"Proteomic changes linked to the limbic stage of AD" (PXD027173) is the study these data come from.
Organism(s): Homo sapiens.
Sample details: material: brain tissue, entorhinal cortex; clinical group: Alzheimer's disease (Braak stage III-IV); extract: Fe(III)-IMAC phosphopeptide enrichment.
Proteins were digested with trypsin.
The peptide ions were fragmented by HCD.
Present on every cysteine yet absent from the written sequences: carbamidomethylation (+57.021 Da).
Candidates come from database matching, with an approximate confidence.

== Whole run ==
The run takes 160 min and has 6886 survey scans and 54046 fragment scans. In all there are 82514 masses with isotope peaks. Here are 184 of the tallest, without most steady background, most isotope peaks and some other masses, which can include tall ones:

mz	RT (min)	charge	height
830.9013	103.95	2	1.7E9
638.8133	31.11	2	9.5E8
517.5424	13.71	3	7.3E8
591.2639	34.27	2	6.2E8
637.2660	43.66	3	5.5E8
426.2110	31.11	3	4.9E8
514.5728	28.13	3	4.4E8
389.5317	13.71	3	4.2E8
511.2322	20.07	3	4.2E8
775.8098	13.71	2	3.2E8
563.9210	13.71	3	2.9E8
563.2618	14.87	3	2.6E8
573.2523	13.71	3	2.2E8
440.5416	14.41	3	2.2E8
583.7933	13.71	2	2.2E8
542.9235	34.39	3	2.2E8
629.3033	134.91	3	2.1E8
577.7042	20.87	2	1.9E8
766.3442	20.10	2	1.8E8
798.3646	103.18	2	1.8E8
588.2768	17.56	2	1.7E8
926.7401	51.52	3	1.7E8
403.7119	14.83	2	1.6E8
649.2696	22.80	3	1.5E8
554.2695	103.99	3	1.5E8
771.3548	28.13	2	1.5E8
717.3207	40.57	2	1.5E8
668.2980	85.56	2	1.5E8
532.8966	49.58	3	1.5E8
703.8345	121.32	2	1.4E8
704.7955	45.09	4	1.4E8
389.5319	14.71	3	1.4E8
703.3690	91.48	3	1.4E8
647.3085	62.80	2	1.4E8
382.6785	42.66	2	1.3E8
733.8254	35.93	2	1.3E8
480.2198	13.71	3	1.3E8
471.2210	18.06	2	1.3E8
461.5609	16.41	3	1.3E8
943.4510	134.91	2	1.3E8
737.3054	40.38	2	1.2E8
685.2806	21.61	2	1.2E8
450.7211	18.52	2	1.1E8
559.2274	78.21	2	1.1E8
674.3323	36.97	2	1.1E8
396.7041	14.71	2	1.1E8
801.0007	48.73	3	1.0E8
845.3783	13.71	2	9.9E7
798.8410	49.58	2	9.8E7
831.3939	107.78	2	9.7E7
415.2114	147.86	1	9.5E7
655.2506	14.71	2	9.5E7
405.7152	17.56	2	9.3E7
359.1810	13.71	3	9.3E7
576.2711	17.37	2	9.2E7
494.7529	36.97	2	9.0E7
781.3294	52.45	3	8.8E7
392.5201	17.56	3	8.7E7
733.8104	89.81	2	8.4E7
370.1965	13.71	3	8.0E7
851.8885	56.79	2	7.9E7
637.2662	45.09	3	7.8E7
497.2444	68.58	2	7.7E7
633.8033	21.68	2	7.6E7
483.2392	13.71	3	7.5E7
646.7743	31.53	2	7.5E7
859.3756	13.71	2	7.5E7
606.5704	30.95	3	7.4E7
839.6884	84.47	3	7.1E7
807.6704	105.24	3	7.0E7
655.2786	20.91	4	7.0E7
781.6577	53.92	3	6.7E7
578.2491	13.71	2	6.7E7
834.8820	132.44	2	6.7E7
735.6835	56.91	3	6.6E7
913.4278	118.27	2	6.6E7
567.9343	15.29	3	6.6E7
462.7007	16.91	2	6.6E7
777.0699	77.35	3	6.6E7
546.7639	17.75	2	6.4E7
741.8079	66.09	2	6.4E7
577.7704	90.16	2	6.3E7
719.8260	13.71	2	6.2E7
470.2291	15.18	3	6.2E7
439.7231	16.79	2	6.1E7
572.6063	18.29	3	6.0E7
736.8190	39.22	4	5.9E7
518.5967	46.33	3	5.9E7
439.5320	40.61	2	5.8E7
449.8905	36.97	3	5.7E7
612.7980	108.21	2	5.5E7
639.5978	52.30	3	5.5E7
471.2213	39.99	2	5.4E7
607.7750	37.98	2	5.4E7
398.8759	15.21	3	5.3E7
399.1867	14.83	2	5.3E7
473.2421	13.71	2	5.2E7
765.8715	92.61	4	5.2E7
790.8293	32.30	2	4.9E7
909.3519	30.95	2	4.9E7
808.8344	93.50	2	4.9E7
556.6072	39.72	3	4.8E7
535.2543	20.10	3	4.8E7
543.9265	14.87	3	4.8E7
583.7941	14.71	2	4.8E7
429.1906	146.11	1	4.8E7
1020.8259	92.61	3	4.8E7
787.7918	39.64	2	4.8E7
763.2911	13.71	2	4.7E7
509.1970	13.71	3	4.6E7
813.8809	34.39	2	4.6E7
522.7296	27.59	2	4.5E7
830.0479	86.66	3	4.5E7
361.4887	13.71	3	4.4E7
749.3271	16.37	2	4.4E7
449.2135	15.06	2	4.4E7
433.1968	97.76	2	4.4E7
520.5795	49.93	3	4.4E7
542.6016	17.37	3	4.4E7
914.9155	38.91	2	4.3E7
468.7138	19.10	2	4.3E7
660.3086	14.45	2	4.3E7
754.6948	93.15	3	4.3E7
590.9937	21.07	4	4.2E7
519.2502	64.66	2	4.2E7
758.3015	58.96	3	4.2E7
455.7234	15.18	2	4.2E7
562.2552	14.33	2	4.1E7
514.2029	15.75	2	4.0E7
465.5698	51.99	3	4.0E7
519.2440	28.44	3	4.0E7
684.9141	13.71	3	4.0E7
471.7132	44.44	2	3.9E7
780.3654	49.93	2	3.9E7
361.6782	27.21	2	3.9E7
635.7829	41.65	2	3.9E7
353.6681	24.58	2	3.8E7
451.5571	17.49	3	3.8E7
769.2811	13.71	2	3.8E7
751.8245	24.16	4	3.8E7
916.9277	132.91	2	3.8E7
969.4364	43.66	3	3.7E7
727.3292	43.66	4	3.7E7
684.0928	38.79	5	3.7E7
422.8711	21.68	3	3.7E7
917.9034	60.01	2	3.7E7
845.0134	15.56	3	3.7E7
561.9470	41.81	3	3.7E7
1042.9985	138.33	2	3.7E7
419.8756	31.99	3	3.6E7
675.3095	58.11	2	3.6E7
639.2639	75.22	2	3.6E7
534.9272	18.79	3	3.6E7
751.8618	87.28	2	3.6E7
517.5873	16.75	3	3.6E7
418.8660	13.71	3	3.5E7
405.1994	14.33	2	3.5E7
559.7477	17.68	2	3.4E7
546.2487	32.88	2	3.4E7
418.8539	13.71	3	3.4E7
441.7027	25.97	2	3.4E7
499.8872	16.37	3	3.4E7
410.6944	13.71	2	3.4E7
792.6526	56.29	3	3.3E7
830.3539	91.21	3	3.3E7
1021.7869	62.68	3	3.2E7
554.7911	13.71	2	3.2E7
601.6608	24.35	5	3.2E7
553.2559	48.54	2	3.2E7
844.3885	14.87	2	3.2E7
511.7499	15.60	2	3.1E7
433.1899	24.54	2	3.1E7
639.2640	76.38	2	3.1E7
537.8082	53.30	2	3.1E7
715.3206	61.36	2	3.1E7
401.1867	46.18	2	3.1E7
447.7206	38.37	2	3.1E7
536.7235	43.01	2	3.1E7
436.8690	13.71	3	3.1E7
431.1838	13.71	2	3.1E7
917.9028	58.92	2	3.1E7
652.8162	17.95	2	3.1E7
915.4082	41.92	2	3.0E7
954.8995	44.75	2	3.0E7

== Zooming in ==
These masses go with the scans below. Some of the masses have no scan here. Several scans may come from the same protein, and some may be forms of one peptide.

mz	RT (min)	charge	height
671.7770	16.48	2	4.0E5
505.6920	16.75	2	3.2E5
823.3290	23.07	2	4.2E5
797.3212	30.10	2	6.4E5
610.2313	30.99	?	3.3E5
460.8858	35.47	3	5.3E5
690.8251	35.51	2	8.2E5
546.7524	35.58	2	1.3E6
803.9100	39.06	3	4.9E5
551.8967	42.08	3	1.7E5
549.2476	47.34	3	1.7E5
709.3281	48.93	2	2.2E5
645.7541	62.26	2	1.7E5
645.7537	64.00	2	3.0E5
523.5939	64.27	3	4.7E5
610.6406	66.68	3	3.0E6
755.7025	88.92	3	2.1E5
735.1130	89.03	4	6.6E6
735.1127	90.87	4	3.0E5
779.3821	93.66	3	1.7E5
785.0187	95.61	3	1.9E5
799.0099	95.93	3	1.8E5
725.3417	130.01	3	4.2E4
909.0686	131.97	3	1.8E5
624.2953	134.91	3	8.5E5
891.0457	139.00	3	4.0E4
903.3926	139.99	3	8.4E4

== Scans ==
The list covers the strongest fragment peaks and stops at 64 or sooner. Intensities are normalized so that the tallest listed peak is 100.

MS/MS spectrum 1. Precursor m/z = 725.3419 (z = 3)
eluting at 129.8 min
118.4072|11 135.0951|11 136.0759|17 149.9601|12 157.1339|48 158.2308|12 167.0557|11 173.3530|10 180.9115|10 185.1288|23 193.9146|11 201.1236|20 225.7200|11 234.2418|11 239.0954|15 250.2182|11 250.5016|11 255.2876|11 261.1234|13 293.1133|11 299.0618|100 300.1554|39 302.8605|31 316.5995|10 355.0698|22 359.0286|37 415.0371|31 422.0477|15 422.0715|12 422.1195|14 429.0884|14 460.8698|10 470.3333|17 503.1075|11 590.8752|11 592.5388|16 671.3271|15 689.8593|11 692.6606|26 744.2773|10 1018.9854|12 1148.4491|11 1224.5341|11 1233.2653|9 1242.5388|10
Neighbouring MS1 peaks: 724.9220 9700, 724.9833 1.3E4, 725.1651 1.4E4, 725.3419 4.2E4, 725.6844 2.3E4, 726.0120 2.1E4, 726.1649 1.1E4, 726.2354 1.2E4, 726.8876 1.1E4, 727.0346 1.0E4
Peak identities: {"470.3333": "y(4)", "1242.5388": "y(11)", "185.1288": "b(2) +AI", "300.1554": "b(3) +D", "1224.5341": "y(11)-H2O", "157.1339": "a(2)", "136.0759": "immonium Y"}
Best hit: AIDIYEQVGTNAM[+15.9949]DS[+79.9663]PLLK (confidence 0.60)
Protein: Alpha-soluble NSF attachment protein (NAPA, P54920), if the peptide is right

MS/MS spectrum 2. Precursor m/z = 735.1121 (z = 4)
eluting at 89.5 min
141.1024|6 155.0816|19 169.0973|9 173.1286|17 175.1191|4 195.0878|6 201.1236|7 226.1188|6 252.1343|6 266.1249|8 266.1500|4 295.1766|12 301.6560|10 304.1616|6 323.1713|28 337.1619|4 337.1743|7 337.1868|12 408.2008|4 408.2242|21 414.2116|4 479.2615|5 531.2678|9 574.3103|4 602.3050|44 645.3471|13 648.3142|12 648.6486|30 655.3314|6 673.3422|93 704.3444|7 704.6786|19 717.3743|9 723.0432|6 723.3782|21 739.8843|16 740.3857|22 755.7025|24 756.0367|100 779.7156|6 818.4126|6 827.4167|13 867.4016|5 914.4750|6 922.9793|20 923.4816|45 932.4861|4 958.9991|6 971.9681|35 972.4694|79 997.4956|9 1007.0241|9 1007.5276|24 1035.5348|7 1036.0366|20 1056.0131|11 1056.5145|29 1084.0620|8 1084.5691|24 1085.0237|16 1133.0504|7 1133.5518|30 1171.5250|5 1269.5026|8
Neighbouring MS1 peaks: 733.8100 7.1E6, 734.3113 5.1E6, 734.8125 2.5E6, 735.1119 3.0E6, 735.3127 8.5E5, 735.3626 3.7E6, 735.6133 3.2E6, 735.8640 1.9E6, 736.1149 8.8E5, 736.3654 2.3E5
Peak identities: {"175.1191": "y(1) +R", "304.1616": "y(2) +E", "997.4956": "y(8)", "739.8843": "y(12)++", "971.9681": "y(16)++", "648.3142": "y(16)+++", "1056.0131": "y(18)++ +PA", "704.3444": "y(18)+++", "1133.0504": "y(20)++ +PG", "755.7025": "y(20)+++", "195.0878": "b(2) +GH", "266.1249": "b(3) +A", "531.2678": "b(6) +PPA", "602.3050": "b(7) +A", "301.6560": "b(7)++", "673.3422": "b(8) +A", "337.1743": "b(8)++", "827.4167": "b(10) +PG", "414.2116": "b(10)++", "922.9793": "y(16)-H3PO4++", "1007.0241": "y(18)-H3PO4++", "1035.5348": "y(19)-H3PO4++", "1084.0620": "y(20)-H3PO4++", "655.3314": "b(8)-H2O", "574.3103": "a(7)", "645.3471": "a(8)", "226.1188": "APG internal", "252.1343": "PGP internal", "266.1500": "APP internal", "323.1713": "PPQ internal", "337.1868": "APPA internal", "408.2242": "PPAAA internal", "704.6786": "y(18)+++ isotope", "740.3857": "y(12)++ isotope", "972.4694": "y(16)++ isotope"}
Best hit: GHAPPAAAPGPAPLSS[+79.9663]PVREPPQLEEER (confidence 0.70); else GHAPPAAAPGPAPLS[+79.9663]SPVREPPQLEEER (confidence 0.20)
Protein: Transmembrane protein 163 (TMEM163, Q8TC26)

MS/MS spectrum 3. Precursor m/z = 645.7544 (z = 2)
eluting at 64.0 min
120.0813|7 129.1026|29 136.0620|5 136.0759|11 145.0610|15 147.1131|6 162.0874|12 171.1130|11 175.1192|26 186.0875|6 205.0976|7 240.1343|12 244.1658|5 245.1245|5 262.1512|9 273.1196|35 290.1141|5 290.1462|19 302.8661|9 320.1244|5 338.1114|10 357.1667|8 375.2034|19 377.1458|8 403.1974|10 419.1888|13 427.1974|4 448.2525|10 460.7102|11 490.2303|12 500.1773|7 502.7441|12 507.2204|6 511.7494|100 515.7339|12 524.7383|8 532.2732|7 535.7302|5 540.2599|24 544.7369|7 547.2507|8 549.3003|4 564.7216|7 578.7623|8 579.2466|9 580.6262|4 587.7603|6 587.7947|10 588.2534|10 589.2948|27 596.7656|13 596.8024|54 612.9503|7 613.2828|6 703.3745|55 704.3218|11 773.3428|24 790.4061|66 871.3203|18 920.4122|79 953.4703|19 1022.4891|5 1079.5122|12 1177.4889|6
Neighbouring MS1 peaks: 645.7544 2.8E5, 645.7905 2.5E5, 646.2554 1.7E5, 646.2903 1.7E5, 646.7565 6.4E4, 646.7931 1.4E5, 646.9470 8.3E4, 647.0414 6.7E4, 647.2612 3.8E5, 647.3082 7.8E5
Peak identities: {"175.1192": "y(1) +R", "290.1462": "y(2) +D", "419.1888": "y(3) +E", "532.2732": "y(4) +L", "589.2948": "y(5) +G", "704.3218": "y(6) +D", "871.3203": "y(7) +S[+79.9663]", "145.0610": "b(2) +SG", "273.1196": "b(3) +Q", "773.3428": "y(7)-H3PO4", "920.4122": "y(8)-H3PO4", "460.7102": "y(8)-H3PO4++", "524.7383": "y(9)-H3PO4++", "564.7216": "y(9)-H2O++", "245.1245": "a(3)", "596.7656": "parent-H3PO4++", "120.0813": "immonium F"}
Best hit: SGQFS[+79.9663]DGLEDR (confidence 0.99)
Protein: Transmembrane protein 163 (TMEM163, Q8TC26)

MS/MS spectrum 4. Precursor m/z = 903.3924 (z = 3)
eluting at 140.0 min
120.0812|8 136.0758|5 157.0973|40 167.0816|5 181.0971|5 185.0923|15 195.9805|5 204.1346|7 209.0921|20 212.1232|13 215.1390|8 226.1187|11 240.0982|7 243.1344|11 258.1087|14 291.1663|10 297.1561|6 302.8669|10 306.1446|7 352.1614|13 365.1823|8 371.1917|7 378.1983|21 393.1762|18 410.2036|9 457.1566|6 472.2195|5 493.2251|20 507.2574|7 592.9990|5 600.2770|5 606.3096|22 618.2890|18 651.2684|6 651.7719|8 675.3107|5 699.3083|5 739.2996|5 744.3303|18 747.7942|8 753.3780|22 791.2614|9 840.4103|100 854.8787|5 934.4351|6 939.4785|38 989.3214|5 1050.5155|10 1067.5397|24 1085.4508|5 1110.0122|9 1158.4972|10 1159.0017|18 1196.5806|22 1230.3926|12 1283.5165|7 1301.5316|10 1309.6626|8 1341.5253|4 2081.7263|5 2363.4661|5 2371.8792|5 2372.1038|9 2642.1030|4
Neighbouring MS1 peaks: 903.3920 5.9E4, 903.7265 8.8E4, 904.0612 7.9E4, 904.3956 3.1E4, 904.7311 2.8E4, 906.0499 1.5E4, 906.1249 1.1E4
Peak identities: {"204.1346": "y(2) +GK", "291.1663": "y(3) +S", "378.1983": "y(4) +S", "493.2251": "y(5) +D", "606.3096": "y(6) +L", "753.3780": "y(7) +F", "840.4103": "y(8) +S", "939.4785": "y(9) +V", "1067.5397": "y(10) +Q", "1196.5806": "y(11) +E", "1309.6626": "y(12) +L", "1158.4972": "y(21)++", "209.0921": "b(2) +[-17.0265]-QP", "306.1446": "b(3) +P", "393.1762": "b(4) +S", "618.2890": "b(6) +PQ", "675.3107": "b(7) +G", "1050.5155": "y(10)-NH3", "472.2195": "b(5)-H2O", "600.2770": "b(6)-H2O", "744.3303": "b(8)-H3PO4", "1085.4508": "b(11)-H3PO4", "1301.5316": "b(13)-H3PO4", "181.0971": "a(2)", "365.1823": "a(4)", "157.0973": "PS-CO internal", "167.0816": "PS-H2O internal", "185.0923": "PS internal", "215.1390": "TL internal", "226.1187": "PQ internal", "240.0982": "EQ-H2O internal", "243.1344": "LE internal", "258.1087": "EQ internal", "371.1917": "LEQ internal", "410.2036": "PSPQ internal", "457.1566": "PEDD internal", "507.2574": "PPSPQ internal", "120.0812": "immonium F", "1159.0017": "y(21)++ isotope"}
Best hit: [-17.0265]-QPPSPQGS[+79.9663]PEDDTLEQVSFLDSSGK (confidence 0.98)
Protein: Ankyrin-3 (ANK3, Q12955)

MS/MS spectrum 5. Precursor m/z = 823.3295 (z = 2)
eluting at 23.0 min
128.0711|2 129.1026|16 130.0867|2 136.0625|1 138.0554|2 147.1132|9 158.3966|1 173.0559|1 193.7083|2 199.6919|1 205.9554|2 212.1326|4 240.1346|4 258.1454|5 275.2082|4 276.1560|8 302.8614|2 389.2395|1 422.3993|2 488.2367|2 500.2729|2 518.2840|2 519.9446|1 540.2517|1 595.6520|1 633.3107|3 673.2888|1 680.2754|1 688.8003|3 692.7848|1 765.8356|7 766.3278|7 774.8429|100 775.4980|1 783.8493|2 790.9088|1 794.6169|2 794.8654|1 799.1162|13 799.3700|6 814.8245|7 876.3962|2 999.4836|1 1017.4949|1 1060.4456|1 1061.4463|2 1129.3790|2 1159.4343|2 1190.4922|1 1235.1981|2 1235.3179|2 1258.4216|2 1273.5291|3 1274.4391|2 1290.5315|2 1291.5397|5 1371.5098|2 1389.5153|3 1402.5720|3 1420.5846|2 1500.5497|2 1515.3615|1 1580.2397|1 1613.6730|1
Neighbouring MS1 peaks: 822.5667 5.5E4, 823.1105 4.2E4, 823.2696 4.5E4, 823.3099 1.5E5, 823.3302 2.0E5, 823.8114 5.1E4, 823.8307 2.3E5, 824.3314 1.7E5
Peak identities: {"147.1132": "y(1) +K", "276.1560": "y(2) +E", "389.2395": "y(3) +I", "518.2840": "y(4) +E", "633.3107": "y(5) +D", "876.3962": "y(7) +QD", "258.1454": "b(2) +KE", "488.2367": "b(4) +TE", "129.1026": "y(1)-H2O", "130.0867": "y(1)-NH3", "500.2729": "y(4)-H2O", "1060.4456": "y(9)-H3PO4", "1290.5315": "y(11)-H3PO4", "240.1346": "b(2)-H2O", "1159.4343": "b(10)-H3PO4"}
Best hit: KETES[+79.9663]DQDDEIEK (confidence 0.98)
Protein: Ankyrin-3 (ANK3, Q12955)

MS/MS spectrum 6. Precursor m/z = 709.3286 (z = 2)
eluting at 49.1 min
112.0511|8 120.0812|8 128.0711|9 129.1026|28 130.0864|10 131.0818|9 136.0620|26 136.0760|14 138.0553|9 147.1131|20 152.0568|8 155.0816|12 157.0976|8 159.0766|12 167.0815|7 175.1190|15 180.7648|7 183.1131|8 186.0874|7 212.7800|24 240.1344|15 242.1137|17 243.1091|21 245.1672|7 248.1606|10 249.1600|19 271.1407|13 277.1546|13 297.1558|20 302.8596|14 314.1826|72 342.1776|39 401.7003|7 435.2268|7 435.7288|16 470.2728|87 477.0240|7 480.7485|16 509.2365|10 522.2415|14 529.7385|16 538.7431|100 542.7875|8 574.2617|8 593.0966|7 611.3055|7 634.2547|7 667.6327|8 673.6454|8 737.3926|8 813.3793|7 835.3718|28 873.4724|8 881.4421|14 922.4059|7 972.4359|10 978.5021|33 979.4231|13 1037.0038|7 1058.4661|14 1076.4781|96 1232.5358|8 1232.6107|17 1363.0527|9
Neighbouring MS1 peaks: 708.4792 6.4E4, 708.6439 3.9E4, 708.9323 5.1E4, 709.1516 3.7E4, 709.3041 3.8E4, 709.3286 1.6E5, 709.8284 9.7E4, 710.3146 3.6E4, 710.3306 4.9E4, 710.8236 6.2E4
Peak identities: {"175.1190": "y(1) +R", "470.2728": "y(4) +PPT", "835.3718": "y(7) +PST[+79.9663]", "922.4059": "y(8) +S", "979.4231": "y(9) +G", "1076.4781": "y(10) +P", "538.7431": "y(10)++", "574.2617": "y(11)++ +A", "271.1407": "b(4)", "342.1776": "b(5) +A", "634.2547": "y(5)-NH3", "737.3926": "y(7)-H3PO4", "881.4421": "y(9)-H3PO4", "978.5021": "y(10)-H3PO4", "1058.4661": "y(10)-H2O", "529.7385": "y(10)-H2O++", "314.1826": "a(5)", "129.1026": "GV-CO internal", "155.0816": "PG internal", "157.0976": "GV internal", "242.1137": "PGS internal"}
Best hit: GGVGAPGSPST[+79.9663]PPTR (confidence 0.60); else GGVGAPGSPS[+79.9663]TPPTR (confidence 0.35)
Protein: Protein phosphatase 1H (PPM1H, Q9ULR3)

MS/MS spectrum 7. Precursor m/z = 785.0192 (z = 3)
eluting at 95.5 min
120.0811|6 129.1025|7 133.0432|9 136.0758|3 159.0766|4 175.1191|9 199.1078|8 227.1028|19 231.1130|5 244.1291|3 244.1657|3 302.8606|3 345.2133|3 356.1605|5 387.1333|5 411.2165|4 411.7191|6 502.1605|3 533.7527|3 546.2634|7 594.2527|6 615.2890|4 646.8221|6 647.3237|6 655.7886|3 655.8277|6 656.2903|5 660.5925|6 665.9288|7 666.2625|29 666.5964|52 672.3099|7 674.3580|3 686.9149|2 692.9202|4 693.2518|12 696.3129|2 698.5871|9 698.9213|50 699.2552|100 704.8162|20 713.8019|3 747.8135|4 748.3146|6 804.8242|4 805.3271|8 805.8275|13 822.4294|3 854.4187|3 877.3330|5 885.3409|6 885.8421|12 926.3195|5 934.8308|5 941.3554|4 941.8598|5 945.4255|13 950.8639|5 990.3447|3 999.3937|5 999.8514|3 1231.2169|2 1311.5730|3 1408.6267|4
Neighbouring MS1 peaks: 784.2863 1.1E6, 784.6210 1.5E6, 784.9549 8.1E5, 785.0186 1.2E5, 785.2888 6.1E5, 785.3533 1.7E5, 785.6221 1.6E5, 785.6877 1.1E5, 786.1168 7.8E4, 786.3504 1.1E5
Peak identities: {"345.2133": "y(3) +PTK", "1311.5730": "y(11)", "656.2903": "y(11)++", "1408.6267": "y(12) +P", "704.8162": "y(12)++", "615.2890": "b(5)", "672.3099": "b(6) +G", "945.4255": "b(8) +LC", "129.1025": "y(1)-H2O", "655.8277": "y(12)-H3PO4++", "133.0432": "immonium C(cam)", "136.0758": "immonium Y"}
Best hit: HQSYVGLCPPLEETETS[+79.9663]PTK (confidence 0.65); else HQSYVGLCPPLEETET[+79.9663]SPTK (confidence 0.15); else HQSYVGLCPPLEET[+79.9663]ETSPTK (confidence 0.10)
Protein: Ankyrin-3 (ANK3, Q12955)

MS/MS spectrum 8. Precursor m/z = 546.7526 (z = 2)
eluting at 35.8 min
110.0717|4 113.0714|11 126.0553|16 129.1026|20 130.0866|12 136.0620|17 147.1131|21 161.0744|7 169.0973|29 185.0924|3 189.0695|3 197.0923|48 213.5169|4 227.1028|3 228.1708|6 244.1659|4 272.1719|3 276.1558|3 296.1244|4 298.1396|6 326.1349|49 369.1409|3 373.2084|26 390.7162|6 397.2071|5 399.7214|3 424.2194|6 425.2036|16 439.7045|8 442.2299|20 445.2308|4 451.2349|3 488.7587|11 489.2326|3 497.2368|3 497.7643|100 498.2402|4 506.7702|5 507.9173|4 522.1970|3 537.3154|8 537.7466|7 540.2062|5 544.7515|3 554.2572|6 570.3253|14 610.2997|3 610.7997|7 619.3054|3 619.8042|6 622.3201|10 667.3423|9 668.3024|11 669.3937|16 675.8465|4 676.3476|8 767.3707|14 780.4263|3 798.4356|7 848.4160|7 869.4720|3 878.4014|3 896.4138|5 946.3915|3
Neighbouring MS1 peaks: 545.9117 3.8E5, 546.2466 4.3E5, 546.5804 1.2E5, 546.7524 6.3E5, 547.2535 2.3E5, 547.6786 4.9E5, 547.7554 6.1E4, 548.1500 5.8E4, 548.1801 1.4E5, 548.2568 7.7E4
Peak identities: {"147.1131": "y(1) +K", "276.1558": "y(2) +E", "373.2084": "y(3) +P", "540.2062": "y(4) +S[+79.9663]", "169.0973": "b(2) +AP", "946.3915": "b(9)", "129.1026": "y(1)-H2O", "130.0866": "y(1)-NH3", "442.2299": "y(4)-H3PO4", "522.1970": "y(4)-H2O", "622.3201": "b(7)-H3PO4", "848.4160": "b(9)-H3PO4", "497.7643": "parent-H3PO4++", "537.7466": "parent-H2O++"}
Best hit: APSLPSS[+79.9663]PEK (confidence 0.95)
Protein: Ankyrin-3 (ANK3, Q12955)

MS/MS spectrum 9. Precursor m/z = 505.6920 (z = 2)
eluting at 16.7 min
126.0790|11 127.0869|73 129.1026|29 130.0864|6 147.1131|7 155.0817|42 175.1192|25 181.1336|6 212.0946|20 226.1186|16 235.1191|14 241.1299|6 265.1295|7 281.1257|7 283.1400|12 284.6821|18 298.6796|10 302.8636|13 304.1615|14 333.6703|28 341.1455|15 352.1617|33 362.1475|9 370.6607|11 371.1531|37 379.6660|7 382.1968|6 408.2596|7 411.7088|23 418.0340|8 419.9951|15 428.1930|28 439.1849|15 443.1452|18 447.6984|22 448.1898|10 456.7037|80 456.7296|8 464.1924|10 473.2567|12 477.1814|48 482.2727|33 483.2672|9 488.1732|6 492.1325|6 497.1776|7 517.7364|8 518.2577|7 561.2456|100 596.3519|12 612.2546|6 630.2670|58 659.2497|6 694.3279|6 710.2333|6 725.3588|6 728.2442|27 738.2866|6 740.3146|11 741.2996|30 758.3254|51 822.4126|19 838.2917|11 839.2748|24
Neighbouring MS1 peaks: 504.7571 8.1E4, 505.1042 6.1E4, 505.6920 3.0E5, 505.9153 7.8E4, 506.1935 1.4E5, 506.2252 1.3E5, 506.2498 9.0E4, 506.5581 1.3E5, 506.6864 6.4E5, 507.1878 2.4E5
Peak identities: {"175.1192": "y(1) +R", "304.1615": "y(2) +E", "464.1924": "y(3) +C", "561.2456": "y(4) +P", "281.1257": "y(4)++", "728.2442": "y(5) +S[+79.9663]", "477.1814": "y(7)++ +PQ", "155.0817": "b(2) +GP", "283.1400": "b(3) +Q", "630.2670": "y(5)-H3PO4", "710.2333": "y(5)-H2O", "758.3254": "y(6)-H3PO4", "838.2917": "y(6)-H2O", "839.2748": "y(6)-NH3", "379.6660": "y(6)-H3PO4++", "428.1930": "y(7)-H3PO4++", "265.1295": "b(3)-H2O", "352.1617": "b(4)-H3PO4", "738.2866": "b(7)-H3PO4", "127.0869": "a(2)", "456.7037": "parent-H3PO4++", "497.1776": "parent-NH3++", "226.1186": "PQ internal"}
Best hit: GPQS[+79.9663]PCER (confidence 0.99)
Protein: Ankyrin-3 (ANK3, Q12955)

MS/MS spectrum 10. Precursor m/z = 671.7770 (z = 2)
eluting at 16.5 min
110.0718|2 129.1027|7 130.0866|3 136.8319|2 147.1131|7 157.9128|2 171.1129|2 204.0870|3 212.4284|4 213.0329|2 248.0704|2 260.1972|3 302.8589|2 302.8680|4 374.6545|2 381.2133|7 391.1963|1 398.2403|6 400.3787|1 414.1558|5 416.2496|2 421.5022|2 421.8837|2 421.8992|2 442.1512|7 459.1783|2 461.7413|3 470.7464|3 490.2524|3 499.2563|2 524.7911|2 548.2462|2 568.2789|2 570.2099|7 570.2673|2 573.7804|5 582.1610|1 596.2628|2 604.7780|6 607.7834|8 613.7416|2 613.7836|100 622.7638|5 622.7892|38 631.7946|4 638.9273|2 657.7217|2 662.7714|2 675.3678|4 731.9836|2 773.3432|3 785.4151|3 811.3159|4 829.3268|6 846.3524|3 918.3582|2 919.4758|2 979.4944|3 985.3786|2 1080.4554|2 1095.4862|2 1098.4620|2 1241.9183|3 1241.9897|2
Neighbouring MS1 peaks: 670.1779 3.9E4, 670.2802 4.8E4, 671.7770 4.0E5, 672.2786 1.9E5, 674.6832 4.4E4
Peak identities: {"147.1131": "y(1) +K", "260.1972": "y(2) +L", "773.3432": "y(7)", "1095.4862": "y(10) +GHQ", "548.2462": "y(10)++", "248.0704": "b(2) +SC", "442.1512": "b(4) +GH", "570.2099": "b(5) +Q", "829.3268": "b(8) +TSA", "129.1027": "y(1)-H2O", "130.0866": "y(1)-NH3", "416.2496": "y(4)-H3PO4", "675.3678": "y(7)-H3PO4", "470.7464": "y(9)-H3PO4++", "499.2563": "y(10)-H3PO4++", "811.3159": "b(8)-H2O", "985.3786": "b(10)-H3PO4", "1098.4620": "b(11)-H3PO4", "414.1558": "a(4)", "622.7892": "parent-H3PO4++", "662.7714": "parent-H2O++", "110.0718": "immonium H"}
Best hit: SCGHQTSAS[+79.9663]SLK (confidence 0.50); else SCGHQTSASS[+79.9663]LK (confidence 0.45)
Protein: Ras-related GTP-binding protein C (RRAGC, Q9HB90)

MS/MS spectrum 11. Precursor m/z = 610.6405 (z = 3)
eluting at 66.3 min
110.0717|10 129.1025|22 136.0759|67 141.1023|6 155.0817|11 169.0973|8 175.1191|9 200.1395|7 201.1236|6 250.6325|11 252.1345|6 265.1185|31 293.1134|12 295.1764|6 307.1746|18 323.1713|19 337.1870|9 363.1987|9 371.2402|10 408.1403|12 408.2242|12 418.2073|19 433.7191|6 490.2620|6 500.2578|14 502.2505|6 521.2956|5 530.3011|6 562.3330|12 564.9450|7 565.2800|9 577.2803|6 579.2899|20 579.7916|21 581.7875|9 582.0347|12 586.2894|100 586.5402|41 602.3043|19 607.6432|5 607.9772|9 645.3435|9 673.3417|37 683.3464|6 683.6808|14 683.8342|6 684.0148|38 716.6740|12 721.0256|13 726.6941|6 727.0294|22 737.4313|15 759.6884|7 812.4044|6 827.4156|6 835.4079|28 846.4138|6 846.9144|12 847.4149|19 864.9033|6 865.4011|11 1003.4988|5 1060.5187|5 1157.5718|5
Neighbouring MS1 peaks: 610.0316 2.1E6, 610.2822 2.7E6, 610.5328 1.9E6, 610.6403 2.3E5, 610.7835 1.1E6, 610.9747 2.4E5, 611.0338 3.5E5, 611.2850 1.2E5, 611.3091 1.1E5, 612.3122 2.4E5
Peak identities: {"175.1191": "y(1) +R", "371.2402": "y(3) +PV", "835.4079": "y(7)", "418.2073": "y(7)++", "1003.4988": "y(9) +PA", "502.2505": "y(9)++", "1060.5187": "y(10) +G", "1157.5718": "y(11) +P", "579.2899": "y(11)++", "602.3043": "b(7)", "673.3417": "b(8) +A", "827.4156": "b(10) +PG", "737.4313": "y(7)-H3PO4", "530.3011": "y(11)-H3PO4++", "645.3435": "a(8)", "252.1345": "PGP internal", "323.1713": "APGP internal", "337.1870": "APPA internal", "408.2242": "PPAAA internal", "110.0717": "immonium H", "579.7916": "y(11)++ isotope"}
Best hit: GHAPPAAAPGPAPLSS[+79.9663]PVR (confidence 0.70); else GHAPPAAAPGPAPLS[+79.9663]SPVR (confidence 0.20)
Protein: Transmembrane protein 163 (TMEM163, Q8TC26)

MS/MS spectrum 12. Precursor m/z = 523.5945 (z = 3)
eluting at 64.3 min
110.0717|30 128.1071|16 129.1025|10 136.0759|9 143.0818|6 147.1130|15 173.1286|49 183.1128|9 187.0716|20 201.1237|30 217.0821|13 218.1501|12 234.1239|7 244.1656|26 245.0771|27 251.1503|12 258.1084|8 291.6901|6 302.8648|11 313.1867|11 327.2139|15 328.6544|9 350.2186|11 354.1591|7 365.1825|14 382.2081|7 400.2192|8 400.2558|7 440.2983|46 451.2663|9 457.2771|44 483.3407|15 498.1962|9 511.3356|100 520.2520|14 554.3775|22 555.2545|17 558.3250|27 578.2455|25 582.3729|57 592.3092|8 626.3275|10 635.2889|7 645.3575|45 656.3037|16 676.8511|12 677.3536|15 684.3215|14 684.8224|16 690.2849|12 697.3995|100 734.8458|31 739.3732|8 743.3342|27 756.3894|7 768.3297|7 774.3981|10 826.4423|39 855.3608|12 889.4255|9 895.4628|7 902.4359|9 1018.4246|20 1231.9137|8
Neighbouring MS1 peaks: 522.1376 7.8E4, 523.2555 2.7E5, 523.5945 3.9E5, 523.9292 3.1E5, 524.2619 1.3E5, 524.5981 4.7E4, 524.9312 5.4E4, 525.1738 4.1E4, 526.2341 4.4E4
Peak identities: {"147.1130": "y(1) +K", "244.1656": "y(2) +P", "498.1962": "y(4) +SS[+79.9663]", "768.3297": "y(7) +GNV", "855.3608": "y(8) +S", "1018.4246": "y(9) +Y", "578.2455": "y(10)++ +H", "684.3215": "y(12)++ +VL", "734.8458": "y(13)++ +T", "201.1237": "b(2) +VT", "129.1025": "y(1)-H2O", "313.1867": "y(3)-H3PO4", "400.2192": "y(4)-H3PO4", "183.1128": "b(2)-H2O", "173.1286": "a(2)", "350.2186": "VLH internal", "451.2663": "TVLH internal", "110.0717": "immonium H", "136.0759": "immonium Y", "684.8224": "y(12)++ isotope"}
Best hit: VTVLHYSGNVSS[+79.9663]PK as its M+1 isotope (confidence 0.80); else VTVLHYSGNVS[+79.9663]SPK as its M+1 isotope (confidence 0.10)
Protein: Ankyrin-3 (ANK3, Q12955)

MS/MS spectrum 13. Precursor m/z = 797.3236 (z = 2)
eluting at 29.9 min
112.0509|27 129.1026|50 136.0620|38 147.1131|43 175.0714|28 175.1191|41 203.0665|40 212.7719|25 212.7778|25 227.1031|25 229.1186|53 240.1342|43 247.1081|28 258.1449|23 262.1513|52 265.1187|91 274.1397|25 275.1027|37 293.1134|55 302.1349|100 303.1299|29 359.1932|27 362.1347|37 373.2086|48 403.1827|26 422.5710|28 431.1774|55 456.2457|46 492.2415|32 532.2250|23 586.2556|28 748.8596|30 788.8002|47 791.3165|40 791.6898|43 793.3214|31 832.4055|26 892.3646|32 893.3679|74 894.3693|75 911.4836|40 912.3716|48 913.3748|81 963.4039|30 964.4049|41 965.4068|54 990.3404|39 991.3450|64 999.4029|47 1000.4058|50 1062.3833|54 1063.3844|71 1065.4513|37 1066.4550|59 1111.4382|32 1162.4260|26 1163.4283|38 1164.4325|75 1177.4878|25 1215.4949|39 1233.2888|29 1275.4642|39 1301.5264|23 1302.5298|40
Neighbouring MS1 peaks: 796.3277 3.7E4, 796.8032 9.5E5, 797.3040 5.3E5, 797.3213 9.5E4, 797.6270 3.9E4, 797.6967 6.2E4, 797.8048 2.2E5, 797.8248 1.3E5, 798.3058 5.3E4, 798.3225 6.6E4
Peak identities: {"147.1131": "y(1) +K", "373.2086": "y(3) +PE", "912.3716": "y(8)", "999.4029": "y(9) +S", "1301.5264": "y(12) +SSQ", "293.1134": "b(2) +EY", "129.1026": "y(1)-H2O", "258.1449": "y(2)-H2O", "894.3693": "y(8)-H2O", "275.1027": "b(2)-H2O", "362.1347": "b(3)-H2O", "265.1187": "a(2)", "788.8002": "parent-NH3++", "303.1299": "SSQ internal", "1000.4058": "y(9) isotope"}
Best hit: EYSSQSPTSSS[+79.9663]PEK (confidence 0.40); else EYSSQS[+79.9663]PTSSSPEK (confidence 0.20); else EYSSQSPTS[+79.9663]SSPEK (confidence 0.15); else EYSSQSPTSS[+79.9663]SPEK (confidence 0.10)
Protein: Ankyrin-3 (ANK3, Q12955)

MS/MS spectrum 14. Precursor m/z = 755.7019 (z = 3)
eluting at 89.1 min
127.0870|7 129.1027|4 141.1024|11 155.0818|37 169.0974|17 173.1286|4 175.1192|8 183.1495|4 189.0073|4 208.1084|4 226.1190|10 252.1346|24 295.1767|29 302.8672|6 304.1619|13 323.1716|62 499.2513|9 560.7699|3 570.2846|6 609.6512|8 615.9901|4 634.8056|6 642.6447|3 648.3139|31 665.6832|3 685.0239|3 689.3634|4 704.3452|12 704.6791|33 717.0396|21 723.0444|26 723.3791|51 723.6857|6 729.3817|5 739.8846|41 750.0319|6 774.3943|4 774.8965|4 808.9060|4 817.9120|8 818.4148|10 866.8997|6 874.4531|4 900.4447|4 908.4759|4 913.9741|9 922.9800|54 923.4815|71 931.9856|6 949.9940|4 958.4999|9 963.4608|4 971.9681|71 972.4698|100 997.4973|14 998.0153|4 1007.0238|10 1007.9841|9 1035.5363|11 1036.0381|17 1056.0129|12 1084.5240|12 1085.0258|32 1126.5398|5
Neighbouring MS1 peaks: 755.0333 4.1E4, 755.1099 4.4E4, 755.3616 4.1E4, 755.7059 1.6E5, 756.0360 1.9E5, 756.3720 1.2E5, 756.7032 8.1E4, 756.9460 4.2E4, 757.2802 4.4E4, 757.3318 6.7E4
Peak identities: {"175.1192": "y(1) +R", "304.1619": "y(2) +E", "900.4447": "y(7)", "997.4973": "y(8) +P", "499.2513": "y(8)++", "1126.5398": "y(9) +E", "739.8846": "y(12)++ +PVR", "866.8997": "y(14)++ +SS[+79.9663]", "971.9681": "y(16)++ +PL", "1056.0129": "y(18)++ +PA", "704.3452": "y(18)+++", "1084.5240": "y(19)++ +G", "155.0818": "b(2) +PG", "252.1346": "b(3) +P", "323.1716": "b(4) +A", "570.2846": "b(11)++", "634.8056": "b(12)++ +E", "774.3943": "y(13)-H3PO4++", "817.9120": "y(14)-H3PO4++", "874.4531": "y(15)-H3PO4++", "922.9800": "y(16)-H3PO4++", "963.4608": "y(16)-NH3++", "958.4999": "y(17)-H3PO4++", "1007.0238": "y(18)-H3PO4++", "1035.5363": "y(19)-H3PO4++", "689.3634": "b(8)-H3PO4", "972.4698": "b(18)-H2O++", "127.0870": "a(2)", "295.1767": "a(4)", "723.0444": "parent-H3PO4+++", "750.0319": "parent-NH3+++", "141.1024": "PA-CO internal", "169.0974": "PA internal", "226.1190": "PQ internal", "723.3791": "parent-H3PO4+++ isotope", "774.8965": "y(13)-H3PO4++ isotope", "818.4148": "y(14)-H3PO4++ isotope", "923.4815": "y(16)-H3PO4++ isotope", "1036.0381": "y(19)-H3PO4++ isotope"}
Best hit: PGPAPLSS[+79.9663]PVREPPQLEEER (confidence 0.90); else PGPAPLS[+79.9663]SPVREPPQLEEER (confidence 0.05)
Protein: Transmembrane protein 163 (TMEM163, Q8TC26)

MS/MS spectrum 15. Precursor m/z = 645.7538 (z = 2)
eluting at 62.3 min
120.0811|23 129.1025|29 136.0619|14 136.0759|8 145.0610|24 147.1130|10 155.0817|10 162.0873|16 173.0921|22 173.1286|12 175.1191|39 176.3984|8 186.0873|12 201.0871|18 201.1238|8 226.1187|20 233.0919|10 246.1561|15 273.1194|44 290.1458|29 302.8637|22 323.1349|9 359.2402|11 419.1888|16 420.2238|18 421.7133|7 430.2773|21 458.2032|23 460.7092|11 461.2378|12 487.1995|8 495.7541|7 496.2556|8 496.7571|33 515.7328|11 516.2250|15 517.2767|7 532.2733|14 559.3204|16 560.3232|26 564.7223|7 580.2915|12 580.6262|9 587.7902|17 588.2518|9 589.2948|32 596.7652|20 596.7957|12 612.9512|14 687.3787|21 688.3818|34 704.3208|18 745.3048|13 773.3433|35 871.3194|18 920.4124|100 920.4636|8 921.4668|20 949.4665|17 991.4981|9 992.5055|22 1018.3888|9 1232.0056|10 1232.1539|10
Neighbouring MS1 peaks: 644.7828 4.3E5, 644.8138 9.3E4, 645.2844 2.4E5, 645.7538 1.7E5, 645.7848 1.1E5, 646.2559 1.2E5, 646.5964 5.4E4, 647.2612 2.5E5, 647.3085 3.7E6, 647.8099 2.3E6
Same precursor as scan 3, but 2 min earlier. Recurring here: scan 3's b(3), y(1), y(2), y(3), y(4), y(5), y(6) and y(7).
Peak identities: {"175.1191": "y(1) +R", "290.1458": "y(2) +D", "419.1888": "y(3) +E", "532.2733": "y(4) +L", "589.2948": "y(5) +G", "704.3208": "y(6) +D", "871.3194": "y(7) +S[+79.9663]", "1018.3888": "y(8) +F", "145.0610": "b(2) +SG", "273.1194": "b(3) +Q", "773.3433": "y(7)-H3PO4", "920.4124": "y(8)-H3PO4", "460.7092": "y(8)-H3PO4++", "564.7223": "y(9)-H2O++", "596.7652": "parent-H3PO4++", "120.0811": "immonium F"}
Best hit: SGQFS[+79.9663]DGLEDR (confidence 0.99)
Protein: Transmembrane protein 163 (TMEM163, Q8TC26)

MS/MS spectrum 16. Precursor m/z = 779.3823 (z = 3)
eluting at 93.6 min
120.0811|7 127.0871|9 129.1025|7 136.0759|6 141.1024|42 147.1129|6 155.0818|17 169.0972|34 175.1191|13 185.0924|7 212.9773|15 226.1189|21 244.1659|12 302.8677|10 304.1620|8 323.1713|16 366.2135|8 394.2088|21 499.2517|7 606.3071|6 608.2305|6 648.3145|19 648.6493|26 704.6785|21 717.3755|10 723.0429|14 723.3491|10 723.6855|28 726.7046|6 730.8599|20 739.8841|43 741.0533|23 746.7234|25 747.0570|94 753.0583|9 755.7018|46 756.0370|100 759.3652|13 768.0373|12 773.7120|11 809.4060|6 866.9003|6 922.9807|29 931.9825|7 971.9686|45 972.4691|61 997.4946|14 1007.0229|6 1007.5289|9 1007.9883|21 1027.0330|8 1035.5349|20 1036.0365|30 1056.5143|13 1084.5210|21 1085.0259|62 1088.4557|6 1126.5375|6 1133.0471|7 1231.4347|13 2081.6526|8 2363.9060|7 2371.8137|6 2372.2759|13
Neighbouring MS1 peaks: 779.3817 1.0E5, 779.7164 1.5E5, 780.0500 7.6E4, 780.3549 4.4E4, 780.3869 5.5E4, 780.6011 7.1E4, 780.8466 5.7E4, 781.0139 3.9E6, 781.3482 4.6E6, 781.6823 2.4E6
Against scan 14, the neutral mass is about 71.04 Da heavier. Shared peaks include that scan's y(2), y(8), y(8)++, y(9), y(12)++, y(14)++, y(16)++ and y(19)++. Shifted by that mass: that scan's b(2) to 226.1189 (b(3) here), b(3) to 323.1713 (b(4) here), b(4) to 394.2088 (b(5) here).
Peak identities: {"175.1191": "y(1) +R", "304.1620": "y(2) +E", "997.4946": "y(8)", "499.2517": "y(8)++", "1126.5375": "y(9) +E", "739.8841": "y(12)++ +PVR", "866.9003": "y(14)++ +SS[+79.9663]", "971.9686": "y(16)++ +PL", "1084.5210": "y(19)++ +GPA", "723.3491": "y(19)+++", "1133.0471": "y(20)++ +P", "755.7018": "y(20)+++", "169.0972": "b(2) +AP", "226.1189": "b(3) +G", "323.1713": "b(4) +P", "394.2088": "b(5) +A", "922.9807": "y(16)-H3PO4++", "1007.0229": "y(18)-H3PO4++", "1035.5349": "y(19)-H3PO4++", "1007.9883": "b(19)-H2O++", "141.1024": "a(2)", "366.2135": "a(5)", "746.7234": "parent-H3PO4+++", "773.7120": "parent-NH3+++", "756.0370": "y(20)+++ isotope", "972.4691": "y(16)++ isotope", "1007.5289": "y(18)-H3PO4++ isotope", "1036.0365": "y(19)-H3PO4++ isotope"}
Best hit: APGPAPLSS[+79.9663]PVREPPQLEEER (confidence 0.70); else APGPAPLS[+79.9663]SPVREPPQLEEER (confidence 0.25)
Protein: Transmembrane protein 163 (TMEM163, Q8TC26)

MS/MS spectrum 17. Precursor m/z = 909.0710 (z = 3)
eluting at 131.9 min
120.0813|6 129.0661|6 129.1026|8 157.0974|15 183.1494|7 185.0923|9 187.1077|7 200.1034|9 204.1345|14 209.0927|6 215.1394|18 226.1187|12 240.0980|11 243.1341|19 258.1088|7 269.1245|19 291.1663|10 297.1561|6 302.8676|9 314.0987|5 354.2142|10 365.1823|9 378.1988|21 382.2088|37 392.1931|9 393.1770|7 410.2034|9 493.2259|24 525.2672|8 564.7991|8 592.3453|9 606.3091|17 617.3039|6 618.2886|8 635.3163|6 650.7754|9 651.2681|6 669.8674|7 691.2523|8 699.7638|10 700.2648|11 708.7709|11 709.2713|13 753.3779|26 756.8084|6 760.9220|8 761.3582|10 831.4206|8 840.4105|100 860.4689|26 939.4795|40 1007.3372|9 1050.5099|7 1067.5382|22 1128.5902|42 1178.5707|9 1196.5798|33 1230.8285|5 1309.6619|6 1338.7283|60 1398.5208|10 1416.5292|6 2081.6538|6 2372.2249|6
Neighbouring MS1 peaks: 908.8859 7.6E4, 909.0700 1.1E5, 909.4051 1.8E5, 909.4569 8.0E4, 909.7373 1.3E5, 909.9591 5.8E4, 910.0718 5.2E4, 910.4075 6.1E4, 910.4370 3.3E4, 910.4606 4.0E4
Relative to scan 4, this peptide measures about 17.04 Da heavier. The peaks in common include scan 4's y(5), y(6), y(7), y(8), y(9), y(10), y(11) and y(12). Shifted by that mass: scan 4's b(4) to 410.2034, b(6) to 635.3163.
Peak identities: {"204.1345": "y(2) +GK", "291.1663": "y(3) +S", "378.1988": "y(4) +S", "493.2259": "y(5) +D", "606.3091": "y(6) +L", "753.3779": "y(7) +F", "840.4105": "y(8) +S", "939.4795": "y(9) +V", "1067.5382": "y(10) +Q", "1196.5798": "y(11) +E", "1309.6619": "y(12) +L", "226.1187": "b(2) +QP", "410.2034": "b(4) +PS", "635.3163": "b(6) +PQ", "1416.5292": "b(13)", "129.1026": "y(1)-H2O", "187.1077": "y(2)-NH3", "1050.5099": "y(10)-NH3", "525.2672": "y(10)-H2O++", "1178.5707": "y(11)-H2O", "209.0927": "b(2)-NH3", "392.1931": "b(4)-H2O", "393.1770": "b(4)-NH3", "617.3039": "b(6)-H2O", "618.2886": "b(6)-NH3", "761.3582": "b(8)-H3PO4", "1398.5208": "b(13)-H2O", "382.2088": "a(4)", "157.0974": "PS-CO internal", "185.0923": "PS internal", "215.1394": "TL internal", "240.0980": "EQ-H2O internal", "243.1341": "LE internal", "258.1088": "EQ internal", "120.0813": "immonium F"}
Best hit: QPPSPQGS[+79.9663]PEDDTLEQVSFLDSSGK (confidence 0.98)
Protein: Ankyrin-3 (ANK3, Q12955)

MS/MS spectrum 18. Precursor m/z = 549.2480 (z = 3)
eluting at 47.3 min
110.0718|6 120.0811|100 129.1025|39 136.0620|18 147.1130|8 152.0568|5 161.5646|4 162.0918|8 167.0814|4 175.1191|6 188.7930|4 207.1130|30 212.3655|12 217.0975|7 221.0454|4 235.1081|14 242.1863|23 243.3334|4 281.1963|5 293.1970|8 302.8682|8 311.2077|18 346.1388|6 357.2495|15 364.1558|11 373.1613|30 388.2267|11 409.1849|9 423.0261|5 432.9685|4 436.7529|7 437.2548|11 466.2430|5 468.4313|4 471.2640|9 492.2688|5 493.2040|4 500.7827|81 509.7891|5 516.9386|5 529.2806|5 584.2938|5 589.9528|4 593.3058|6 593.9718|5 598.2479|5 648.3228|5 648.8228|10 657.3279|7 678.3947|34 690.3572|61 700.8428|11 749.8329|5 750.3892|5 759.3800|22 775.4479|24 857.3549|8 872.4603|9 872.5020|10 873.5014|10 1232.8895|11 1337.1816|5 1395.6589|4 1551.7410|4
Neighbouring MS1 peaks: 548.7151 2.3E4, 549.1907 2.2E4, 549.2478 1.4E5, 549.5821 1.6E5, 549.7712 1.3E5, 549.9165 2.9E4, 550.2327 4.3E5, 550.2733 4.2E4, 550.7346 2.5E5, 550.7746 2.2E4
Peak identities: {"147.1130": "y(1) +K", "357.2495": "y(3) +PL", "678.3947": "y(6) +PSH", "775.4479": "y(7) +P", "388.2267": "y(7)++", "872.5020": "y(8) +P", "436.7529": "y(8)++", "749.8329": "y(13)++", "235.1081": "b(2) +FS", "129.1025": "y(1)-H2O", "242.1863": "y(2)-H2O", "471.2640": "y(9)-H3PO4++", "657.3279": "y(12)-H3PO4++", "700.8428": "y(13)-H3PO4++", "217.0975": "b(2)-H2O", "346.1388": "b(3)-H2O", "207.1130": "a(2)", "110.0718": "immonium H", "120.0811": "immonium F", "873.5014": "y(8) isotope"}
Best hit: FSEQDS[+79.9663]PPPSHPLK (confidence 0.99)
Protein: Ubiquitin carboxyl-terminal hydrolase 20 (USP20, Q9Y2K6)

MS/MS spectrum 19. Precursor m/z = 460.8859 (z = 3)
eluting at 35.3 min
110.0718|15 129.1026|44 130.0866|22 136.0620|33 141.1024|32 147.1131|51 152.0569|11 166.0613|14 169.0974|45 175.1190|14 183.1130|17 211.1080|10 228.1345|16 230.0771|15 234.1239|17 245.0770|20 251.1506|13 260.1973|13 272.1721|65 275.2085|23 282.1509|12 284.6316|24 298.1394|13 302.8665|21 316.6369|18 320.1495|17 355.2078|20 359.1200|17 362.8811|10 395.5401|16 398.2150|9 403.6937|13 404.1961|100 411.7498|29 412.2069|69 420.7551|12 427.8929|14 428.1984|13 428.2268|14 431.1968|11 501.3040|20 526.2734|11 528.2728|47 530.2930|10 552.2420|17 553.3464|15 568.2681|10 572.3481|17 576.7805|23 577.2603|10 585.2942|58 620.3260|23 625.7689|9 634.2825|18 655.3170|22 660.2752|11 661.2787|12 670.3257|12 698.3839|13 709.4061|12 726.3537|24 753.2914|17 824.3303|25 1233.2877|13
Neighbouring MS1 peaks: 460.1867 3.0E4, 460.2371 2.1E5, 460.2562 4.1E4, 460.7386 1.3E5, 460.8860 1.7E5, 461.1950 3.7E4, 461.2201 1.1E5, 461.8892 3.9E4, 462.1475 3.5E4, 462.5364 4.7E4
Peak identities: {"147.1131": "y(1) +K", "275.2085": "y(2) +K", "501.3040": "y(4) +PE", "577.2603": "y(9)++", "634.2825": "y(10)++ +N", "228.1345": "b(2) +LN", "585.2942": "b(5) +DEL", "129.1026": "y(1)-H2O", "130.0866": "y(1)-NH3", "698.3839": "y(6)-H3PO4", "528.2728": "y(9)-H3PO4++", "625.7689": "y(10)-NH3++", "211.1080": "b(2)-NH3", "428.2268": "parent-H3PO4+++", "359.1200": "NDE internal"}
Best hit: LNDELQS[+79.9663]PEKK (confidence 0.99)
Protein: Ankyrin-3 (ANK3, Q12955)

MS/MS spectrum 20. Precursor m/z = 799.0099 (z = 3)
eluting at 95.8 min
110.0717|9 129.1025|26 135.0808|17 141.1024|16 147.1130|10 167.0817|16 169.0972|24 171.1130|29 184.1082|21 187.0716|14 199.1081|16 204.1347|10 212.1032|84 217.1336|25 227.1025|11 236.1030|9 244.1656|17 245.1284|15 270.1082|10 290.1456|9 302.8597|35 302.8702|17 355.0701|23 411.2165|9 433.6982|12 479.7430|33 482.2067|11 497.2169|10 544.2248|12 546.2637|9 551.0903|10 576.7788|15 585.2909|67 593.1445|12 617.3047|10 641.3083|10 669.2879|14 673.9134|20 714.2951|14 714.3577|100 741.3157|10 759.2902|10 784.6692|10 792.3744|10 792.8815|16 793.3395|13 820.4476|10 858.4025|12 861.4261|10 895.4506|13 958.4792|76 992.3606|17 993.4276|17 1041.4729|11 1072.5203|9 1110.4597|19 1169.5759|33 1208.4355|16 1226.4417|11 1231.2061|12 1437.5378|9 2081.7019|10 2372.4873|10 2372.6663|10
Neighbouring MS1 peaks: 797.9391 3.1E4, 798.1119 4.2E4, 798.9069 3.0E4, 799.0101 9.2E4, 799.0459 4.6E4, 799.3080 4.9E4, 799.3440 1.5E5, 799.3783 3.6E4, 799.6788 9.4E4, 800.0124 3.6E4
Peak identities: {"147.1130": "y(1) +K", "204.1347": "y(2) +G", "617.3047": "y(5) +FHE", "714.3577": "y(6) +P", "861.4261": "y(7) +F", "958.4792": "y(8) +P", "479.7430": "y(8)++", "1072.5203": "y(9) +N", "1169.5759": "y(10) +P", "585.2909": "y(10)++", "792.3744": "y(14)++", "199.1081": "b(2) +TP", "544.2248": "b(5) +TDE", "1226.4417": "b(11)", "1437.5378": "b(13) +PN", "129.1025": "y(1)-H2O", "576.7788": "y(10)-NH3++", "714.2951": "b(7)-H3PO4", "992.3606": "b(9)-H2O", "1208.4355": "b(11)-H2O", "171.1130": "a(2)", "793.3395": "parent-NH3+++", "184.1082": "PN-CO internal", "187.0716": "EG internal", "212.1032": "PN internal", "217.1336": "PF-CO internal", "227.1025": "EP internal", "245.1284": "PF internal", "110.0717": "immonium H", "792.8815": "y(14)++ isotope"}
Best hit: TPTDEST[+79.9663]PTSEPNPFPFHEGK (confidence 0.55); else TPTDES[+79.9663]TPTSEPNPFPFHEGK (confidence 0.40)
Protein: Ankyrin-3 (ANK3, Q12955)

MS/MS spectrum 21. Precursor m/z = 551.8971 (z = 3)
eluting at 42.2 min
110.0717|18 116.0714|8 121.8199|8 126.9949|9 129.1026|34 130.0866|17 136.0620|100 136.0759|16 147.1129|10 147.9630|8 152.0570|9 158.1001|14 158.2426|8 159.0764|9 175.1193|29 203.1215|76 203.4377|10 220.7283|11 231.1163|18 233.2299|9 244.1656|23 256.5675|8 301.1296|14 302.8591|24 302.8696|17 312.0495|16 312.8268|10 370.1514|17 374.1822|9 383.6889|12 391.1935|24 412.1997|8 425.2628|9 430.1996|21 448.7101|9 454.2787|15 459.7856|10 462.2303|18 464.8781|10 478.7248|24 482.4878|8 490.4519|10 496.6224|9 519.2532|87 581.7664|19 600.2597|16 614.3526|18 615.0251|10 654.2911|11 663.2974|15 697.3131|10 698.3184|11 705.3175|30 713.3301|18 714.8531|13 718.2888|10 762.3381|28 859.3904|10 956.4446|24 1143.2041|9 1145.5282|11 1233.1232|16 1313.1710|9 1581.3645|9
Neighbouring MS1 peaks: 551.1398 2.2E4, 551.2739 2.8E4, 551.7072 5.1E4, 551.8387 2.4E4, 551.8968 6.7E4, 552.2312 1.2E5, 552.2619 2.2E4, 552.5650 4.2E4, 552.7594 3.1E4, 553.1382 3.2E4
Peak identities: {"175.1193": "y(1) +R", "391.1935": "y(3) +SE", "462.2303": "y(4) +A", "519.2532": "y(5) +G", "705.3175": "y(7) +GE", "762.3381": "y(8) +G", "859.3904": "y(9) +P", "430.1996": "y(9)++", "956.4446": "y(10) +P", "478.7248": "y(10)++", "231.1163": "b(2) +MV", "581.7664": "y(12)-H3PO4++", "663.2974": "y(13)-H3PO4++", "600.2597": "b(5)-H3PO4", "697.3131": "b(6)-H3PO4", "203.1215": "a(2)", "159.0764": "AS internal", "301.1296": "YH internal", "110.0717": "immonium H", "136.0759": "immonium Y"}
Best hit: MVYHS[+79.9663]PPGGEGASER (confidence 0.99)
Protein: Ankyrin-3 (ANK3, Q12955)

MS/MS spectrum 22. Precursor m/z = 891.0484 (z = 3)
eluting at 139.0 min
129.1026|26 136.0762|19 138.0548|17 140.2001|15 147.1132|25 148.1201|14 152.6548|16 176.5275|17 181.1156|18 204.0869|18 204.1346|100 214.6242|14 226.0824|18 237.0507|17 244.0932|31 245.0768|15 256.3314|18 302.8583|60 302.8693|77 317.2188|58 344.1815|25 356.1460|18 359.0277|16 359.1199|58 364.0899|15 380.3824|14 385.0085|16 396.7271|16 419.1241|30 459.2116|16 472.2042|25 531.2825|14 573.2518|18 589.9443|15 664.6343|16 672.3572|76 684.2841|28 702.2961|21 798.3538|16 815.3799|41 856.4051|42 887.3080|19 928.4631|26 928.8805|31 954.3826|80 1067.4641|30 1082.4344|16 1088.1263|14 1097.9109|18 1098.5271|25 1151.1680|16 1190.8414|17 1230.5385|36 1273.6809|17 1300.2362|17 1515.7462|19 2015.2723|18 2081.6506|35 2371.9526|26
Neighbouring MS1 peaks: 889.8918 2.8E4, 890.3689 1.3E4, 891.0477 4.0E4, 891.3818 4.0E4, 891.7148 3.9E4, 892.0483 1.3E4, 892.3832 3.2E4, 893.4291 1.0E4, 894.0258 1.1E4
Peak identities: {"147.1132": "y(1) +K", "204.1346": "y(2) +G", "317.2188": "y(3) +L", "672.3572": "y(6) +PEE", "954.3826": "y(8) +DS[+79.9663]", "1067.4641": "y(9) +L", "928.8805": "y(16)++", "244.0932": "b(2) +NE", "359.1199": "b(3) +D", "472.2042": "b(4) +L", "573.2518": "b(5) +T", "702.2961": "b(6) +E", "815.3799": "b(7) +L", "928.4631": "b(8) +L", "129.1026": "y(1)-H2O", "856.4051": "y(8)-H3PO4", "1098.5271": "y(10)-H3PO4", "226.0824": "b(2)-H2O", "684.2841": "b(6)-H2O", "798.3538": "b(7)-NH3", "245.0768": "ED internal", "344.1815": "LTE internal", "356.1460": "PEE internal", "419.1241": "N[+0.9840]GMD internal", "459.2116": "EDLT internal"}
Best hit: NEDLTELLN[+0.9840]GMDEELDS[+79.9663]PEELGK (confidence 0.85); else NEDLTELLNGMDEELDS[+79.9663]PEELGK as its M+1 isotope (confidence 0.05)
Protein: Ankyrin-3 (ANK3, Q12955)

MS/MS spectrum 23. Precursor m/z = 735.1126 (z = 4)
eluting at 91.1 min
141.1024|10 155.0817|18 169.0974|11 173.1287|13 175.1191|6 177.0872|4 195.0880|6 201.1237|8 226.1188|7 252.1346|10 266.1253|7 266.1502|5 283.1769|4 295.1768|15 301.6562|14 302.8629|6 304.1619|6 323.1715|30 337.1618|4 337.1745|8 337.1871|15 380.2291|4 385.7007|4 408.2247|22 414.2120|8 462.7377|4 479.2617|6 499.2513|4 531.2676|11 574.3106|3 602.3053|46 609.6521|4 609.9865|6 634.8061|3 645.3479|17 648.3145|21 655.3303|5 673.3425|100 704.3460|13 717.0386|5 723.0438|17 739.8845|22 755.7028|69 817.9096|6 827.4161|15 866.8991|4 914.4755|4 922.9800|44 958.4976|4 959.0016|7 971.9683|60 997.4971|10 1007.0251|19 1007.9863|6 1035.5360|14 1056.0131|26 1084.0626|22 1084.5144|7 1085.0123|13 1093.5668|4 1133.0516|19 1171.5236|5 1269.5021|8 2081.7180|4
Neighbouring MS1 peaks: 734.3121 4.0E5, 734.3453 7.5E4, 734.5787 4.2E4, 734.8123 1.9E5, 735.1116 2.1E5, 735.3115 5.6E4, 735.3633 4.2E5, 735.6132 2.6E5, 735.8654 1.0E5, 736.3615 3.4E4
Against scan 14, this peptide measures about 672.34 Da heavier. Shared peaks include scan 14's y(8), y(8)++, y(12)++, y(14)++, y(16)++, y(18)++, y(18)+++ and y(19)++. Shifted by that mass: scan 14's b(2) to 827.4161 (b(10) here).
Peak identities: {"175.1191": "y(1) +R", "304.1619": "y(2) +E", "997.4971": "y(8)", "499.2513": "y(8)++", "739.8845": "y(12)++", "866.8991": "y(14)++ +SS[+79.9663]", "971.9683": "y(16)++ +PL", "648.3145": "y(16)+++", "1056.0131": "y(18)++ +PA", "704.3460": "y(18)+++", "1084.5144": "y(19)++ +G", "1133.0516": "y(20)++ +P", "755.7028": "y(20)+++", "195.0880": "b(2) +GH", "266.1253": "b(3) +A", "531.2676": "b(6) +PPA", "602.3053": "b(7) +A", "301.6562": "b(7)++", "673.3425": "b(8) +A", "337.1745": "b(8)++", "385.7007": "b(9)++ +P", "827.4161": "b(10) +G", "414.2120": "b(10)++", "462.7377": "b(11)++ +P", "817.9096": "y(14)-H3PO4++", "922.9800": "y(16)-H3PO4++", "958.4976": "y(17)-H3PO4++", "1007.0251": "y(18)-H3PO4++", "1035.5360": "y(19)-H3PO4++", "1084.0626": "y(20)-H3PO4++", "655.3303": "b(8)-H2O", "574.3106": "a(7)", "645.3479": "a(8)", "141.1024": "AP-CO internal", "155.0817": "PG internal", "169.0974": "AP internal", "173.1287": "LS-CO internal", "201.1237": "LS internal", "226.1188": "PQ internal", "252.1346": "PGP internal", "266.1502": "APP internal", "323.1715": "PPQ internal", "337.1871": "APPA internal", "408.2247": "PPAAA internal", "959.0016": "y(17)-H3PO4++ isotope", "1085.0123": "y(19)++ isotope"}
Best hit: GHAPPAAAPGPAPLSS[+79.9663]PVREPPQLEEER (confidence 0.80); else GHAPPAAAPGPAPLS[+79.9663]SPVREPPQLEEER (confidence 0.20)
Protein: Transmembrane protein 163 (TMEM163, Q8TC26)

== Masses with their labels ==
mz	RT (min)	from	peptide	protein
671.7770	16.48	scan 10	SCGHQTSAS[+79.9663]SLK (site uncertain)	RRAGC
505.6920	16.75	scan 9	GPQS[+79.9663]PCER	ANK3
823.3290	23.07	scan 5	KETES[+79.9663]DQDDEIEK	ANK3
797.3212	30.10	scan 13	EYSSQSPTSSS[+79.9663]PEK (site uncertain)	ANK3
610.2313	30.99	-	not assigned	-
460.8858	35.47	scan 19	LNDELQS[+79.9663]PEKK	ANK3
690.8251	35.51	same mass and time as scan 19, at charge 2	LNDELQS[+79.9663]PEKK	ANK3
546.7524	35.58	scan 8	APSLPSS[+79.9663]PEK	ANK3
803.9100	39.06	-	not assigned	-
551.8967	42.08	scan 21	MVYHS[+79.9663]PPGGEGASER	ANK3
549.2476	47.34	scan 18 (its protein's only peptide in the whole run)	FSEQDS[+79.9663]PPPSHPLK	USP20 (rests on one peptide)
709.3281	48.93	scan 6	GGVGAPGSPST[+79.9663]PPTR (site uncertain)	PPM1H
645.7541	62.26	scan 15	SGQFS[+79.9663]DGLEDR	TMEM163
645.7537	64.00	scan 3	SGQFS[+79.9663]DGLEDR	TMEM163
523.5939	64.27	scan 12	VTVLHYSGNVSS[+79.9663]PK as its M+1 isotope (site uncertain)	ANK3
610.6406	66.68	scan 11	GHAPPAAAPGPAPLSS[+79.9663]PVR (site uncertain)	TMEM163
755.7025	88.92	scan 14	PGPAPLSS[+79.9663]PVREPPQLEEER (site uncertain)	TMEM163
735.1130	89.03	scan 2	GHAPPAAAPGPAPLSS[+79.9663]PVREPPQLEEER (site uncertain)	TMEM163
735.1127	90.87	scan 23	GHAPPAAAPGPAPLSS[+79.9663]PVREPPQLEEER (site uncertain)	TMEM163
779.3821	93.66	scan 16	APGPAPLSS[+79.9663]PVREPPQLEEER (site uncertain)	TMEM163
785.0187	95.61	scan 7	HQSYVGLCPPLEETETS[+79.9663]PTK (site uncertain)	ANK3
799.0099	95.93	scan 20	TPTDEST[+79.9663]PTSEPNPFPFHEGK (site uncertain)	ANK3
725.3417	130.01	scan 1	AIDIYEQVGTNAM[+15.9949]DS[+79.9663]PLLK (uncertain)	NAPA, if the peptide is right
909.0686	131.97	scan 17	QPPSPQGS[+79.9663]PEDDTLEQVSFLDSSGK	ANK3
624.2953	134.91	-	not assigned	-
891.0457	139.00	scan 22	NEDLTELLN[+0.9840]GMDEELDS[+79.9663]PEELGK	ANK3
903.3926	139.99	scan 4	[-17.0265]-QPPSPQGS[+79.9663]PEDDTLEQVSFLDSSGK	ANK3

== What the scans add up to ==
- Scans 2, 3, 11, 14, 15, 16 and 23: 5 peptides of Transmembrane protein 163 (TMEM163, Q8TC26). These scans cover residues 23-50 and 57-67 of its 289 residues.
- Scans 4, 5, 7, 8, 9, 12, 13, 17, 19, 20, 21 and 22: 11 peptides of Ankyrin-3 (ANK3, Q12955). These scans cover residues 1097-1119, 1441-1453, 2252-2266, 2539-2552, 2602-2612, 2620-2633, 2666-2675, 3028-3047, 3140-3164, 3587-3607 and 4082-4089 of its 4377 residues.